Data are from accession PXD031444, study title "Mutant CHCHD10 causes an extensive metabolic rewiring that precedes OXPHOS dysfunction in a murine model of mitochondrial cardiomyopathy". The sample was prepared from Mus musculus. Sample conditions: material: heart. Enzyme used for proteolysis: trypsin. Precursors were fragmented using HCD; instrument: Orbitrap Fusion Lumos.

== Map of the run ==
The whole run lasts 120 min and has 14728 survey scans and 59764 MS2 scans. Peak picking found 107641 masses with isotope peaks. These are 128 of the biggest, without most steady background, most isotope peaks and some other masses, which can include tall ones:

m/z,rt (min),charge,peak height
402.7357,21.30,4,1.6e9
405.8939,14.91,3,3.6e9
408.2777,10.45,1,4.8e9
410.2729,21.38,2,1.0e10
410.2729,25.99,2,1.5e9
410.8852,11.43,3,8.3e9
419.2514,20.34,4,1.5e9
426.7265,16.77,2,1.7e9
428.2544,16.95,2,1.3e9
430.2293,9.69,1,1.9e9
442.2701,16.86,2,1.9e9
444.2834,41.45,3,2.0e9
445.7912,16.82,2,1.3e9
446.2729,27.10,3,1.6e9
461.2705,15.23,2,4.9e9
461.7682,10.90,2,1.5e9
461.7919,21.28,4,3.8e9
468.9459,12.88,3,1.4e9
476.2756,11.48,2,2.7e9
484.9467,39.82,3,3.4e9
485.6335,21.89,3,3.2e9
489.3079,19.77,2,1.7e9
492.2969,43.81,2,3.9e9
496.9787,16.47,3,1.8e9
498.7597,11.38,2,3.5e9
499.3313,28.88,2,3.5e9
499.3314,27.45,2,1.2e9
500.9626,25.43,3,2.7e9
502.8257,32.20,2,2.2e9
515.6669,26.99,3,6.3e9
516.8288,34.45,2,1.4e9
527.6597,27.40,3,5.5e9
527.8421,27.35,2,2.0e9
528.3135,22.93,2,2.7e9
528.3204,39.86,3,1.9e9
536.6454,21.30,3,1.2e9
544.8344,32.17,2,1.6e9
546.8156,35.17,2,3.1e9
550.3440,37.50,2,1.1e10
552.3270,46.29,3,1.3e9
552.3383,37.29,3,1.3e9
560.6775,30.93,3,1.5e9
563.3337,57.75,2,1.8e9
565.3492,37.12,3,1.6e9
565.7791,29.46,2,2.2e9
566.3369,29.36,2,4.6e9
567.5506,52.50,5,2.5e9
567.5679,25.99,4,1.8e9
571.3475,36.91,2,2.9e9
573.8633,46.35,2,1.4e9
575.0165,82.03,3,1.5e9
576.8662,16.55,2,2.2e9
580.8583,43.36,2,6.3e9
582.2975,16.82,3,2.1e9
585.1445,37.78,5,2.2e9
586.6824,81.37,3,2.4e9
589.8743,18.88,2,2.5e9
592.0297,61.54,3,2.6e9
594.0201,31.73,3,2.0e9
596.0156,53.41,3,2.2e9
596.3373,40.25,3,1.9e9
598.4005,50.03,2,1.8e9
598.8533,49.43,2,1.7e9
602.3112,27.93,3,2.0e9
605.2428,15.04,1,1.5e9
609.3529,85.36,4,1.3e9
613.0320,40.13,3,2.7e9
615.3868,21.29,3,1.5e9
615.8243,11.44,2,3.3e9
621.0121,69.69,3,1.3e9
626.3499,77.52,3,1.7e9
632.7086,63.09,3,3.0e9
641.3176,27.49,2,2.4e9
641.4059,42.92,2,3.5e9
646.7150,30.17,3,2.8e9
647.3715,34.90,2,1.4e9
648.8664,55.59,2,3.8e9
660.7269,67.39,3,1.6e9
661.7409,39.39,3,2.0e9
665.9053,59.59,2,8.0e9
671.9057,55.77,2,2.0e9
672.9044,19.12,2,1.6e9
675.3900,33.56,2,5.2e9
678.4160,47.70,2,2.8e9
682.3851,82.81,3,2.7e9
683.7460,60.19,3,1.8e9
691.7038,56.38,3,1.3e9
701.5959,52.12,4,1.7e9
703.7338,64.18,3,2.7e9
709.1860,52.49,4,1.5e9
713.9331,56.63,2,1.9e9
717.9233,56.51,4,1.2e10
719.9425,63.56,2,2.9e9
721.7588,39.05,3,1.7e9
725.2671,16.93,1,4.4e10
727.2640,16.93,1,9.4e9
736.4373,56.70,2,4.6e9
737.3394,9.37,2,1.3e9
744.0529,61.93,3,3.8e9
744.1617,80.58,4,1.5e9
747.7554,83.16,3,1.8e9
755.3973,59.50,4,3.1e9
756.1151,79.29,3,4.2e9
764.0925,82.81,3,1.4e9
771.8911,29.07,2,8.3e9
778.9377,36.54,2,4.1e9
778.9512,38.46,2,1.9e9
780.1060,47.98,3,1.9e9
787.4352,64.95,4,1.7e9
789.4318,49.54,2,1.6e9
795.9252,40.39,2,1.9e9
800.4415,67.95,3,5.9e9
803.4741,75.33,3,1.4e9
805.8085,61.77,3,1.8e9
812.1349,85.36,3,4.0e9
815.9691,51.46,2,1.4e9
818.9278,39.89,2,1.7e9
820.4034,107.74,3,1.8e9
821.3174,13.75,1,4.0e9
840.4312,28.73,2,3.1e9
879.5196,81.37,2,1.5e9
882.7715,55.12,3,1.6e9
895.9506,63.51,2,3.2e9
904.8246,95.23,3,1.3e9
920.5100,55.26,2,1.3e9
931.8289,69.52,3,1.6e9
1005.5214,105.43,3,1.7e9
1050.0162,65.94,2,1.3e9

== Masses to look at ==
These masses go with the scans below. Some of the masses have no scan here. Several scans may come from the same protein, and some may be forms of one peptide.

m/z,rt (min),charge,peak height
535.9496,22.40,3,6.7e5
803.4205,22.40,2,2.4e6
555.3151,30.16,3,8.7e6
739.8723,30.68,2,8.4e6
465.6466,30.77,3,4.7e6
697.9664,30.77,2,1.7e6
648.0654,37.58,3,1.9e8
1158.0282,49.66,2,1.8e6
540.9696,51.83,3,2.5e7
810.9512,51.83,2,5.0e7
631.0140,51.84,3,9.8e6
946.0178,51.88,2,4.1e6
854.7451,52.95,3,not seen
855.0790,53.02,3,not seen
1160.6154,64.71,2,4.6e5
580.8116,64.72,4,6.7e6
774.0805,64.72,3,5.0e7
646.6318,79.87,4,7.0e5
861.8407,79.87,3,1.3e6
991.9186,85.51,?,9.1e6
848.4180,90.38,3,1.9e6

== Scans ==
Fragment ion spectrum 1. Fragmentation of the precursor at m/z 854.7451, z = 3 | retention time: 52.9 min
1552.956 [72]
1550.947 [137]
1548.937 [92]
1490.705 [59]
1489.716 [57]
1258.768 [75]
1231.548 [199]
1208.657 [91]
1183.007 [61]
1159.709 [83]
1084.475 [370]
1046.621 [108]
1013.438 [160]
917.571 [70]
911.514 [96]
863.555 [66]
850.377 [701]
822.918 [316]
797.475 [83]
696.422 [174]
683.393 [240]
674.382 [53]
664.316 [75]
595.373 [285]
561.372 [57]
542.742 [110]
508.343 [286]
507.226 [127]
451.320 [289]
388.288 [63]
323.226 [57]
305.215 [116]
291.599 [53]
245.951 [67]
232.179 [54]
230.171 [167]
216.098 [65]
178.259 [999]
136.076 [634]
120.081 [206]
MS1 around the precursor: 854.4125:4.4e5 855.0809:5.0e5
Marked peaks: imm. F 120.081, imm. Y 136.076, int. NT 216.098, cleaved tag 305.215, y1 451.320, y2 508.343, y3 595.373, b3 664.316, y4 696.422, y5 797.475, b5 850.377, y6 911.514, b6 1013.438, b7 1084.475, b8 1231.548
Best match: [TMTpro]-DDEGEYAFYAGENTTSGK[TMTpro]
Match confidence: near certain, 99%
Other contenders: none
Protein: Titin (Ttn, A2ASS6)

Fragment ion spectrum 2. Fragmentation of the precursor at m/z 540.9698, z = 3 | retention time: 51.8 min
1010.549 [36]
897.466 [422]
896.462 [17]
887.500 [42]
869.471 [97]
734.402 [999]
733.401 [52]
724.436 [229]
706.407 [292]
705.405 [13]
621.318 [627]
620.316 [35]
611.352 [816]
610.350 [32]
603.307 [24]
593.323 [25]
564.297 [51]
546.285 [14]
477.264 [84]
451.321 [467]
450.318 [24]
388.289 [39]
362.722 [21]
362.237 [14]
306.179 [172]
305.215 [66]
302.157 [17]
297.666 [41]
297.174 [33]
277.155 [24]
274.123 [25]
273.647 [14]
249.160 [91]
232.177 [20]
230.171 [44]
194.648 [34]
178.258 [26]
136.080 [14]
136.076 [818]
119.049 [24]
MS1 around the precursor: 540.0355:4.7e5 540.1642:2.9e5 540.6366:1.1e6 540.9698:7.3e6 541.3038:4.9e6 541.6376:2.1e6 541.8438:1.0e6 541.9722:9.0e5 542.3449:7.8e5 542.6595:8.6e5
Marked peaks: imm. Y 136.076, int. LY-CO 249.160, int. LC[Carbamidomethyl] 274.123, int. LY 277.155, y2-NH3²⁺ 297.666, cleaved tag 305.215, y2²⁺ 306.179, b1 362.237, y3²⁺ 362.722, y1 451.321, b2 477.264, b3-H2O 546.285, b3 564.297, a4 593.323, b4-H2O 603.307, y2 611.352, b4 621.318, a5 706.407, y3 724.436, b5 734.402, a6 869.471, y4 887.500, b6 897.466, b7 1010.549
Best match: [TMTpro]-GDSGLYLC[Carbamidomethyl]K[TMTpro]
Match confidence: near certain, 99%
Other contenders: none
Protein: Titin (Ttn, A2ASS6)

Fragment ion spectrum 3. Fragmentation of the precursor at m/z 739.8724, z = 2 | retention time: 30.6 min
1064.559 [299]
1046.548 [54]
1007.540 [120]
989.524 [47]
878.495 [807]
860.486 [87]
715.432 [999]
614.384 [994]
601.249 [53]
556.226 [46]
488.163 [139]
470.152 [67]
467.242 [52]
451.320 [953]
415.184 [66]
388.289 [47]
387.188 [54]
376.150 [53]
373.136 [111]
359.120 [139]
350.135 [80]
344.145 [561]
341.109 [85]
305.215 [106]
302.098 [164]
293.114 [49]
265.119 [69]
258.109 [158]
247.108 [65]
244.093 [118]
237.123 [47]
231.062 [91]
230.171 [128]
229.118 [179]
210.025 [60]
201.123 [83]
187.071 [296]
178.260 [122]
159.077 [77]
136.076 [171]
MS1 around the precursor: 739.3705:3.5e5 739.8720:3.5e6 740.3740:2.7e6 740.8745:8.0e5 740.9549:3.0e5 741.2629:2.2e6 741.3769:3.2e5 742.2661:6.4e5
Marked peaks: imm. Y 136.076, int. DA-CO 159.077, int. DA 187.071, a2 201.123, b2 229.118, int. DD 231.062, int. YT-CO 237.123, int. DAG 244.093, int. YT-H2O 247.108, int. AGE 258.109, int. YT 265.119, int. EY 293.114, int. DDA 302.098, cleaved tag 305.215, b3 344.145, int. GEY 350.135, int. DDAG 359.120, int. DAGE 373.136, a4 387.188, b4 415.184, y1 451.320, b6 601.249, y2 614.384, y3 715.432, y4-H2O 860.486, y4 878.495, y5-H2O 989.524, y5 1007.540, y6-H2O 1046.548, y6 1064.559
Best match: LDDAGEYTYK[TMTpro]
Match confidence: near certain, 99%
Other contenders: none
Protein: Titin (Ttn, A2ASS6)

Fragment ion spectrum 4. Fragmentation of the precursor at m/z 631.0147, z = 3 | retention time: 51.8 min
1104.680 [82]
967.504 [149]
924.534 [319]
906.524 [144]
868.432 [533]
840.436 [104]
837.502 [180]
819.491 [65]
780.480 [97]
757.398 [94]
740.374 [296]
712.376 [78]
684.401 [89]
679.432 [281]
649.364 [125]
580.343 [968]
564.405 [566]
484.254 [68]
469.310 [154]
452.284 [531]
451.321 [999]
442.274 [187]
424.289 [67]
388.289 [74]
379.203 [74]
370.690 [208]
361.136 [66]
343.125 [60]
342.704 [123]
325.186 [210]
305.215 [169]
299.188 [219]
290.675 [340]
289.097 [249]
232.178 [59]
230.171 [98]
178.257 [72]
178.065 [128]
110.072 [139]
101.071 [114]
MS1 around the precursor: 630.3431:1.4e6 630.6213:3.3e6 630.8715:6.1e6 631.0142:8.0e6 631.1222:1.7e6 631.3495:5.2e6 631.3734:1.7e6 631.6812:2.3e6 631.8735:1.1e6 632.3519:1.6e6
Marked peaks: imm. Q 101.071, int. QC[Carbamidomethyl] 289.097, cleaved tag 305.215, int. SGTD 361.136, a1 424.289, y1 451.321, b1 452.284, y2 564.405, b2 580.343, y3 679.432, a3 712.376, b3 740.374, y4 780.480, y5-H2O 819.491, y5 837.502, a4 840.436, b4 868.432, y6-H2O 906.524, y6 924.534, b5 967.504
Best match: [TMTpro]-FQC[Carbamidomethyl]QVSGTDLK[TMTpro]
Match confidence: near certain, 99%
Other contenders: none
Protein: Titin (Ttn, A2ASS6)

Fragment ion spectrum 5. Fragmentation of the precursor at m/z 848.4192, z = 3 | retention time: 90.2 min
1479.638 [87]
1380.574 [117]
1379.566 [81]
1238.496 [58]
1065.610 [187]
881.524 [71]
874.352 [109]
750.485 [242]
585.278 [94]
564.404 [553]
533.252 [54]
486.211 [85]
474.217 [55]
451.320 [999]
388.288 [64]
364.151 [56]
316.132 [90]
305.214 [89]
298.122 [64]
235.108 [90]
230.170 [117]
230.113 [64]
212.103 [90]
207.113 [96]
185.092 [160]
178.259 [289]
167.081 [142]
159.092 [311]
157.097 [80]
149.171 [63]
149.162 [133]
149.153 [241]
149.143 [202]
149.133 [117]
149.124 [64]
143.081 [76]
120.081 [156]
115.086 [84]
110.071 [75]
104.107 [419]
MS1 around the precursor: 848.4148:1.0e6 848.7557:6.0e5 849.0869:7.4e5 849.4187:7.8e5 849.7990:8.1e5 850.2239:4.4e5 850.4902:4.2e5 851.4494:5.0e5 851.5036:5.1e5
Marked peaks: imm. H 110.071, a2 115.086, imm. F 120.081, b2 143.081, int. PS-CO 157.097, imm. W 159.092, int. PS-H2O 167.081, int. PS 185.092, int. SF-CO 207.113, b3-H2O 212.103, b3 230.113, int. SF 235.108, int. PSM-H2O 298.122, cleaved tag 305.214, int. PSM 316.132, int. SFE 364.151, y1 451.320, int. SHFN 486.211, y2 564.404, y3 750.485, y4 881.524, y6 1065.610, b12 1379.566, b12+i 1380.574
Best match: AASFEC[Carbamidomethyl]EVSHFNVPSMWLK[TMTpro]
Match confidence: very likely, 90%
Other contenders: none
Protein: Titin (Ttn, A2ASS6)

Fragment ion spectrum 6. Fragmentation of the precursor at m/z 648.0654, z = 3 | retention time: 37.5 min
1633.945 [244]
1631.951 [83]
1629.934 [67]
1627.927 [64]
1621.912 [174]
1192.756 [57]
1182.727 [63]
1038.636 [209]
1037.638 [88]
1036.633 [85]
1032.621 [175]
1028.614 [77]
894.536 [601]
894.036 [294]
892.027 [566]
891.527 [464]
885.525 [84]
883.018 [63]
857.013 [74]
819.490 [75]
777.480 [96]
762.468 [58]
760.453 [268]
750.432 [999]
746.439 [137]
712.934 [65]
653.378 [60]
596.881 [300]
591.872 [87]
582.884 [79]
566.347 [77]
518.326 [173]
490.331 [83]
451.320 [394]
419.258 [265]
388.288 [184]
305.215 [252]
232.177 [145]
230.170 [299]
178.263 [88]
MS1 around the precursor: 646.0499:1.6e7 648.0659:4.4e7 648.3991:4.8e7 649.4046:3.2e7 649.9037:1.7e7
Marked peaks: cleaved tag 305.215, b1 419.258, y1 451.320, a2 490.331, b2 518.326, y2 566.347, y5²⁺ 591.872, b5²⁺ 596.881, y3 653.378, y7²⁺ 712.934, b8²⁺ 746.439, y4 750.432, b4 760.453, y8²⁺ 762.468, y5 1182.727, b5 1192.756
Best match: [TMTpro]-NVEIK[TMTpro]PSDK[TMTpro]
Match confidence: near certain, 99%
Other contenders: none
Protein: Titin (Ttn, A2ASS6)

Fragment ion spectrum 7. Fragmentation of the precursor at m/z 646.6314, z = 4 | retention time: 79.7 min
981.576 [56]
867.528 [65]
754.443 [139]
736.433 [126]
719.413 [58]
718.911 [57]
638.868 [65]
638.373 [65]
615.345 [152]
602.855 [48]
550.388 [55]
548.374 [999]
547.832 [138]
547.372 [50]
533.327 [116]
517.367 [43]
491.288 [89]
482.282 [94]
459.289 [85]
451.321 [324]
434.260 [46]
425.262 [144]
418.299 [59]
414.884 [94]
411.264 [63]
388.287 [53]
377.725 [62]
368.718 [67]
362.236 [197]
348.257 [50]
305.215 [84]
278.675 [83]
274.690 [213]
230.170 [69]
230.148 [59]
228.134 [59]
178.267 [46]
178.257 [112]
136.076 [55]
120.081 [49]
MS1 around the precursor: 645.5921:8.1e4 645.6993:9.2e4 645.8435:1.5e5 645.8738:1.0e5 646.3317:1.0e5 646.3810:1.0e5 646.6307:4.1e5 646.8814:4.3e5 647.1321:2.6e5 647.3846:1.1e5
Marked peaks: int. LN 228.134, y2²⁺ 274.690, cleaved tag 305.215, b1 362.236, y1 451.321, b2 459.289, y2 548.374, b5-H2O 736.433, b5 754.443, b6 867.528, b7 981.576
Best match: [TMTpro]-GPPPTLNLQAVQ[Deamidated]AQTTLPK[TMTpro]
Match confidence: long shot, 30%
Other contenders: [TMTpro]-GPPPTLNLQAVQAQ[Deamidated]TTLPK[TMTpro] [long shot, 30%]; [TMTpro]-GPPPTLNLQ[Deamidated]AVQAQTTLPK[TMTpro] [long shot, 25%]; [TMTpro]-GPPPTLNLQAVQAQTTLPK[TMTpro] picked at isotope +1 [long shot, 5%]
Protein: Titin (Ttn, A2ASS6)

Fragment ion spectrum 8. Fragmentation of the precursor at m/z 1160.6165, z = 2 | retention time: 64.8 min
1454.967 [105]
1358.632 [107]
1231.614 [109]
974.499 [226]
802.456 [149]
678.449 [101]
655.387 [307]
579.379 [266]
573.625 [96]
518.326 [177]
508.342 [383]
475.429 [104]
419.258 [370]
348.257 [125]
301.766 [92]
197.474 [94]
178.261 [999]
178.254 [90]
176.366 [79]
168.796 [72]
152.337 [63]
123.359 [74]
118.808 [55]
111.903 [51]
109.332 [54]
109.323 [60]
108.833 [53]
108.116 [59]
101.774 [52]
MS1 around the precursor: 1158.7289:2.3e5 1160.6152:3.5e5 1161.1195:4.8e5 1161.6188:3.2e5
Marked peaks: b1 419.258, y2 508.342, b2 518.326, y3 579.379, b3 655.387, y4 678.449, b4 802.456, b6 974.499, b9 1231.614
Best match: [TMTpro]-NVHFGDAADYTFVAGK[TMTpro]
Match confidence: near certain, 99%
Other contenders: none
Protein: Titin (Ttn, A2ASS6)

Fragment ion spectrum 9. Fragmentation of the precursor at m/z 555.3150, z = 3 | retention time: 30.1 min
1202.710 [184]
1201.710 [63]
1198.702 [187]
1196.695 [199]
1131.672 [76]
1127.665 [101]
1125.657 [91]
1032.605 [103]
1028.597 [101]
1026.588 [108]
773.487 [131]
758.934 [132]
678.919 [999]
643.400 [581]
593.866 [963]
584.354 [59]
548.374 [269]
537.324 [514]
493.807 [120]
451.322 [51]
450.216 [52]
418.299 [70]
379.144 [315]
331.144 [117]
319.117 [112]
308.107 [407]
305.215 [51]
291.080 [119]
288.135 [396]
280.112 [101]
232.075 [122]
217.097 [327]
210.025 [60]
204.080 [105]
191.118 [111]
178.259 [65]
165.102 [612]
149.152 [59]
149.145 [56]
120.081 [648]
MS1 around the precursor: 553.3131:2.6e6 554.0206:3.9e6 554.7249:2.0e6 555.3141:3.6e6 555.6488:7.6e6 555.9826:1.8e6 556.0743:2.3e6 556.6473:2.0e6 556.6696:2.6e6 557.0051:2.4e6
Marked peaks: imm. F 120.081, int. C[Carbamidomethyl]A-CO 204.080, int. C[Carbamidomethyl]A 232.075, a2 280.112, cleaved tag 305.215, b2 308.107, int. C[Carbamidomethyl]AV 331.144, b3 379.144, y1 451.322, y6²⁺ 493.807, y7²⁺ 537.324, y2 548.374, y8²⁺ 593.866, y9²⁺ 643.400, y10²⁺ 678.919, y11²⁺ 758.934, y4 773.487
Best match: FC[Carbamidomethyl]AVISGRPQPK[TMTpro]
Match confidence: near certain, 99%
Other contenders: none
Protein: Titin (Ttn, A2ASS6)

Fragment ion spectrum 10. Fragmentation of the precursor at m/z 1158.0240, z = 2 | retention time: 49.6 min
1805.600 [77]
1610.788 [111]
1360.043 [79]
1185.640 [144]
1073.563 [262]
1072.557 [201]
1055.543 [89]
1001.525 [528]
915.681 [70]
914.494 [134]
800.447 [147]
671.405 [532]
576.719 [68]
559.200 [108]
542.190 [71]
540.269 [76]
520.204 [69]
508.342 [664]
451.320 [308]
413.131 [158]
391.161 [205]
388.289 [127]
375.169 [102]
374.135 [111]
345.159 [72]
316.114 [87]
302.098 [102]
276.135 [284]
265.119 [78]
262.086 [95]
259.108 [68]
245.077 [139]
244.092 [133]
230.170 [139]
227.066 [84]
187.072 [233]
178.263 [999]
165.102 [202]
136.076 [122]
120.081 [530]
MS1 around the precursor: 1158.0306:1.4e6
Marked peaks: imm. F 120.081, imm. Y 136.076, int. EG 187.072, int. DE-H2O 227.066, int. QD 244.092, int. DE 245.077, b2-NH3 259.108, int. TC[Carbamidomethyl] 262.086, int. YT 265.119, b2 276.135, int. DEG 302.098, int. EGE 316.114, int. C[Carbamidomethyl]LA 345.159, b3-NH3 374.135, int. TC[Carbamidomethyl]L 375.169, b3 391.161, y1 451.320, y2 508.342, b4 520.204, y3 671.405, y4 800.447, y5 914.494, y6 1001.525, y7-NH3 1055.543, y7 1072.557, y7+i 1073.563, y8 1185.640
Best match: FQDEGEYTC[Carbamidomethyl]LASNEYGK[TMTpro]
Match confidence: near certain, 99%
Other contenders: none
Protein: Titin (Ttn, A2ASS6)

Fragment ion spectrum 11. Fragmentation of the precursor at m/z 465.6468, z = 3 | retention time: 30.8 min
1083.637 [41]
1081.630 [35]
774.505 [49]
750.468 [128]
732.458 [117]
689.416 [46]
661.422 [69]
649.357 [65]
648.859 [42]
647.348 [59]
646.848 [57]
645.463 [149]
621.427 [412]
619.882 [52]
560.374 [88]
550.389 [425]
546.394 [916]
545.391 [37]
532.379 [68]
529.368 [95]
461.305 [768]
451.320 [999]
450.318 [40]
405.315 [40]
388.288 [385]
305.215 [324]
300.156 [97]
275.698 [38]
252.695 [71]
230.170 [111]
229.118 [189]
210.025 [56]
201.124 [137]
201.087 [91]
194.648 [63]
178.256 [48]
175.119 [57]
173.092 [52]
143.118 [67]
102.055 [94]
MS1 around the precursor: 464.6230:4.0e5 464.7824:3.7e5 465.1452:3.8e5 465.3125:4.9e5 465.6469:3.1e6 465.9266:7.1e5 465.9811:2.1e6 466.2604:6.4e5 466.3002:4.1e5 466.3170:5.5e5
Marked peaks: imm. E 102.055, int. EA-CO 173.092, int. EA 201.087, int. VE-CO 201.124, int. VE 229.118, y2²⁺ 275.698, int. VEA 300.156, cleaved tag 305.215, y1 451.320, b2-NH3 529.368, y2-H2O 532.379, b2 546.394, y2 550.389, y3 621.427, b3 645.463, int. K[TMTpro]VE 661.422, y4-H2O 732.458, y4 750.468, b4 774.505
Best match: LK[TMTpro]VEAVK[TMTpro]
Match confidence: near certain, 99%
Other contenders: none
Protein: Titin (Ttn, A2ASS6)

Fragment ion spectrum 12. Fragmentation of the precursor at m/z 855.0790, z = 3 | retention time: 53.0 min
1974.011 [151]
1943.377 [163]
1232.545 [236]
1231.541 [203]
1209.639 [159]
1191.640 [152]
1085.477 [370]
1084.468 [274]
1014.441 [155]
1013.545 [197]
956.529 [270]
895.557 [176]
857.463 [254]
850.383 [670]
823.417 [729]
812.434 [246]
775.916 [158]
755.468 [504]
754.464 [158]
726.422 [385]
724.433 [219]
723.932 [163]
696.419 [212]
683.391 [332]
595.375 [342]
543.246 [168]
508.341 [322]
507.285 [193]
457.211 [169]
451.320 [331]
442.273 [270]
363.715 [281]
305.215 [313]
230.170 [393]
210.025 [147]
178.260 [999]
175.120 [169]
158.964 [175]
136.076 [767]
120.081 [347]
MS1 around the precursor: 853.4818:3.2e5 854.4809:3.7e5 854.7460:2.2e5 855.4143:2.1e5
Marked peaks: imm. F 120.081, imm. Y 136.076, cleaved tag 305.215, y1 451.320, y2 508.341, y3 595.375, y4 696.419, b5 850.383, b7 1084.468, b7+i 1085.477, b8 1231.541, b8+i 1232.545
Best match: [TMTpro]-DDEGEYAFYAGENTTSGK[TMTpro] picked at isotope +1
Match confidence: very likely, 90%
Other contenders: none
Protein: Titin (Ttn, A2ASS6)

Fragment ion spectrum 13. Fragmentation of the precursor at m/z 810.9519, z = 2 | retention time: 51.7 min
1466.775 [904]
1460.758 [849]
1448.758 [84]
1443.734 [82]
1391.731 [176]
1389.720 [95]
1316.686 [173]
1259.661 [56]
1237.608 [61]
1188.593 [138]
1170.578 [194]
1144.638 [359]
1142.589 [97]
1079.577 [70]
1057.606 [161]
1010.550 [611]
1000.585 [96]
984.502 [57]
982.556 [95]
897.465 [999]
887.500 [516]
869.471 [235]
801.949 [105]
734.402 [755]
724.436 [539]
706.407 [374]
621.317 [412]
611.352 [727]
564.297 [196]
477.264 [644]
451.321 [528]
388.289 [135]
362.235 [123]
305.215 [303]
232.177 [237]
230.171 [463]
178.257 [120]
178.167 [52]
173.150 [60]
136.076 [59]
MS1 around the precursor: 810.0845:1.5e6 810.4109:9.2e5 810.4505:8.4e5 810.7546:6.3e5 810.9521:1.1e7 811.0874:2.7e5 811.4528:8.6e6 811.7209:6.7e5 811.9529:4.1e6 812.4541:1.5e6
The same neutral mass as scan 2, at another charge and at about the same time. The peaks in common include that scan's b4, b5, b6, b7, y1, y2, y3 and y4.
Marked peaks: imm. Y 136.076, cleaved tag 305.215, b1 362.235, y1 451.321, b2 477.264, b3 564.297, y2 611.352, b4 621.317, a5 706.407, y3 724.436, b5 734.402, precursor-H2O²⁺ 801.949, a6 869.471, y4 887.500, b6 897.465, a7 982.556, y5 1000.585, b7 1010.550, y6 1057.606, a8 1142.589, y7 1144.638, b8 1170.578, y8 1259.661
Best match: [TMTpro]-GDSGLYLC[Carbamidomethyl]K[TMTpro]
Match confidence: near certain, 99%
Other contenders: none
Protein: Titin (Ttn, A2ASS6)

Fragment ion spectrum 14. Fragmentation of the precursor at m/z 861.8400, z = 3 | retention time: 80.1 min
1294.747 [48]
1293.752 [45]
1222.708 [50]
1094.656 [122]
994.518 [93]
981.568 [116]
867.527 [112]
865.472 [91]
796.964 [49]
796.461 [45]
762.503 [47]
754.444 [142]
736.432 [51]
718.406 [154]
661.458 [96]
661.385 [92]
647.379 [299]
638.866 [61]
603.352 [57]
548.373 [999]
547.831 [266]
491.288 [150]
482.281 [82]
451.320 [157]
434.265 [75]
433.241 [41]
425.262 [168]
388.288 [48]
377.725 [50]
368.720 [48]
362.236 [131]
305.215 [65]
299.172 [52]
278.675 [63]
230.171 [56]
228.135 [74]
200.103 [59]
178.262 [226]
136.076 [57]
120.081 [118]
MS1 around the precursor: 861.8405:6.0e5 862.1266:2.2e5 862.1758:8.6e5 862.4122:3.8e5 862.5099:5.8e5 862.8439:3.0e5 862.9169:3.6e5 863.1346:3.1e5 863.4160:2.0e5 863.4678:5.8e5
Marked peaks: int. QA 200.103, int. LN 228.135, int. QAV 299.172, cleaved tag 305.215, b1 362.236, y1 451.320, y2 548.373, y3 661.458, b5-H2O 736.432, b5 754.444, y4 762.503, b6 867.527, b7 981.568, b8 1094.656, b9 1222.708, b10 1293.752, b10+i 1294.747
Best match: [TMTpro]-GPPPTLNLQAVQAQ[Deamidated]TTLPK[TMTpro]
Match confidence: toss-up, 50%
Other contenders: [TMTpro]-GPPPTLNLQAVQ[Deamidated]AQTTLPK[TMTpro] [long shot, 25%]; [TMTpro]-GPPPTLNLQAVQAQTTLPK[TMTpro] picked at isotope +1 [long shot, 20%]
Protein: Titin (Ttn, A2ASS6)

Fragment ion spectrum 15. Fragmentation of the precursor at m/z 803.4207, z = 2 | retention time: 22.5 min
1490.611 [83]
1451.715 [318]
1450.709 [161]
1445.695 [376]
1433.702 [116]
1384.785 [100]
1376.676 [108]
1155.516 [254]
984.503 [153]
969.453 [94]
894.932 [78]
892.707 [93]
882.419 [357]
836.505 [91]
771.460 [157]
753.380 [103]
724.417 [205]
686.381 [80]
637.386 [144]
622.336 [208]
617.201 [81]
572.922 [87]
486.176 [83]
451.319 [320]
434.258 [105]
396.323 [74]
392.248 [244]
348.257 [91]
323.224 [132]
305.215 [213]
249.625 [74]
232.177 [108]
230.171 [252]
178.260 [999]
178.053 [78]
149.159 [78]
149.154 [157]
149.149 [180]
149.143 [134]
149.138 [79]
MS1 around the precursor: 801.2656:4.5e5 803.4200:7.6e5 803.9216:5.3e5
Marked peaks: cleaved tag 305.215, b1 392.248, y1 451.319, b3 622.336, y3 637.386, y4 724.417, b4 753.380, b5 882.419, b6 969.453, y6 984.503, b8 1155.516
Best match: [TMTpro]-STEMESGEK[TMTpro]
Match confidence: near certain, 99%
Other contenders: none
Protein: Titin (Ttn, A2ASS6)

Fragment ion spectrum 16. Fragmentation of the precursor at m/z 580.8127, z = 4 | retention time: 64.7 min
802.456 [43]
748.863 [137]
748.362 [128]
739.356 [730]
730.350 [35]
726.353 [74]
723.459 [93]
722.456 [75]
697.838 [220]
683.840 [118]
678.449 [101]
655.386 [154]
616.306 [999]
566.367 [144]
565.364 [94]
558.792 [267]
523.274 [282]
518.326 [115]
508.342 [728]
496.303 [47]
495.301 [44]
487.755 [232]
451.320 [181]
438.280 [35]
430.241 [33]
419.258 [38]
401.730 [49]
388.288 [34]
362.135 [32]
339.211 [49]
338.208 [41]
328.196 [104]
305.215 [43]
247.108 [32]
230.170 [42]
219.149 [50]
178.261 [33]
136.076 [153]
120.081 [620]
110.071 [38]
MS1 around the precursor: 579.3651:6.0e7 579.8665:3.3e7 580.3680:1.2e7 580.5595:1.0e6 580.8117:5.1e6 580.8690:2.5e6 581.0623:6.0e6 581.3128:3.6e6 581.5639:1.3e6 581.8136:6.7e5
The same neutral mass as scan 8, at another charge and at about the same time. Shared peaks include scan 8's b1, b2, b3, b4, y2 and y4.
Marked peaks: imm. H 110.071, imm. F 120.081, imm. Y 136.076, cleaved tag 305.215, b3²⁺ 328.196, b4²⁺ 401.730, b1 419.258, b5²⁺ 430.241, y1 451.320, b6²⁺ 487.755, y2 508.342, b2 518.326, b7²⁺ 523.274, b8²⁺ 558.792, b9²⁺ 616.306, b3 655.386, y4 678.449, b10²⁺ 697.838, b11-H2O²⁺ 739.356, b11²⁺ 748.362, b11²⁺+i 748.863, b4 802.456
Best match: [TMTpro]-NVHFGDAADYTFVAGK[TMTpro]
Match confidence: near certain, 99%
Other contenders: none
Protein: Titin (Ttn, A2ASS6)

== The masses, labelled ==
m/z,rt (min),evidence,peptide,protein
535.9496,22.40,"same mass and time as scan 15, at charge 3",[TMTpro]-STEMESGEK[TMTpro],Ttn
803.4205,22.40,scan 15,[TMTpro]-STEMESGEK[TMTpro],Ttn
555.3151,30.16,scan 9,FC[Carbamidomethyl]AVISGRPQPK[TMTpro],Ttn
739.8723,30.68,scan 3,LDDAGEYTYK[TMTpro],Ttn
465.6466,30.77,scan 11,LK[TMTpro]VEAVK[TMTpro],Ttn
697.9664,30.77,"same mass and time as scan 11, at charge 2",LK[TMTpro]VEAVK[TMTpro],Ttn
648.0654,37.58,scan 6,[TMTpro]-NVEIK[TMTpro]PSDK[TMTpro],Ttn
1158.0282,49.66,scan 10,FQDEGEYTC[Carbamidomethyl]LASNEYGK[TMTpro],Ttn
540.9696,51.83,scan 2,[TMTpro]-GDSGLYLC[Carbamidomethyl]K[TMTpro],Ttn
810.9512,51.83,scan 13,[TMTpro]-GDSGLYLC[Carbamidomethyl]K[TMTpro],Ttn
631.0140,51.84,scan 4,[TMTpro]-FQC[Carbamidomethyl]QVSGTDLK[TMTpro],Ttn
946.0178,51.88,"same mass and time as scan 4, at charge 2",[TMTpro]-FQC[Carbamidomethyl]QVSGTDLK[TMTpro],Ttn
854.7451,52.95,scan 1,[TMTpro]-DDEGEYAFYAGENTTSGK[TMTpro],Ttn
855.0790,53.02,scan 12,[TMTpro]-DDEGEYAFYAGENTTSGK[TMTpro] picked at isotope +1,Ttn
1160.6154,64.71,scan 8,[TMTpro]-NVHFGDAADYTFVAGK[TMTpro],Ttn
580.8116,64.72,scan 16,[TMTpro]-NVHFGDAADYTFVAGK[TMTpro],Ttn
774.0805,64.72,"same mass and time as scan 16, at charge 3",[TMTpro]-NVHFGDAADYTFVAGK[TMTpro],Ttn
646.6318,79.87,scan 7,[TMTpro]-GPPPTLNLQAVQ[Deamidated]AQTTLPK[TMTpro] (uncertain),Ttn
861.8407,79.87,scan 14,[TMTpro]-GPPPTLNLQAVQAQ[Deamidated]TTLPK[TMTpro] (modification uncertain),Ttn
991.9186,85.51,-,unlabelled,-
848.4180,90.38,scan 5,AASFEC[Carbamidomethyl]EVSHFNVPSMWLK[TMTpro],Ttn

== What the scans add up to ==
- Scans 1, 2, 3, 4, 5, 6, 7, 8, 9, 10, 11, 12, 13, 14, 15 and 16: 12 peptides of Titin (Ttn, A2ASS6). These scans cover residues 2603-2620, 2689-2698, 2708-2714, 2837-2845, 2904-2922, 3035-3050, 3264-3275, 3370-3380, 3573-3589, 3605-3613, 3691-3699 and 3829-3847 of its 35213 residues.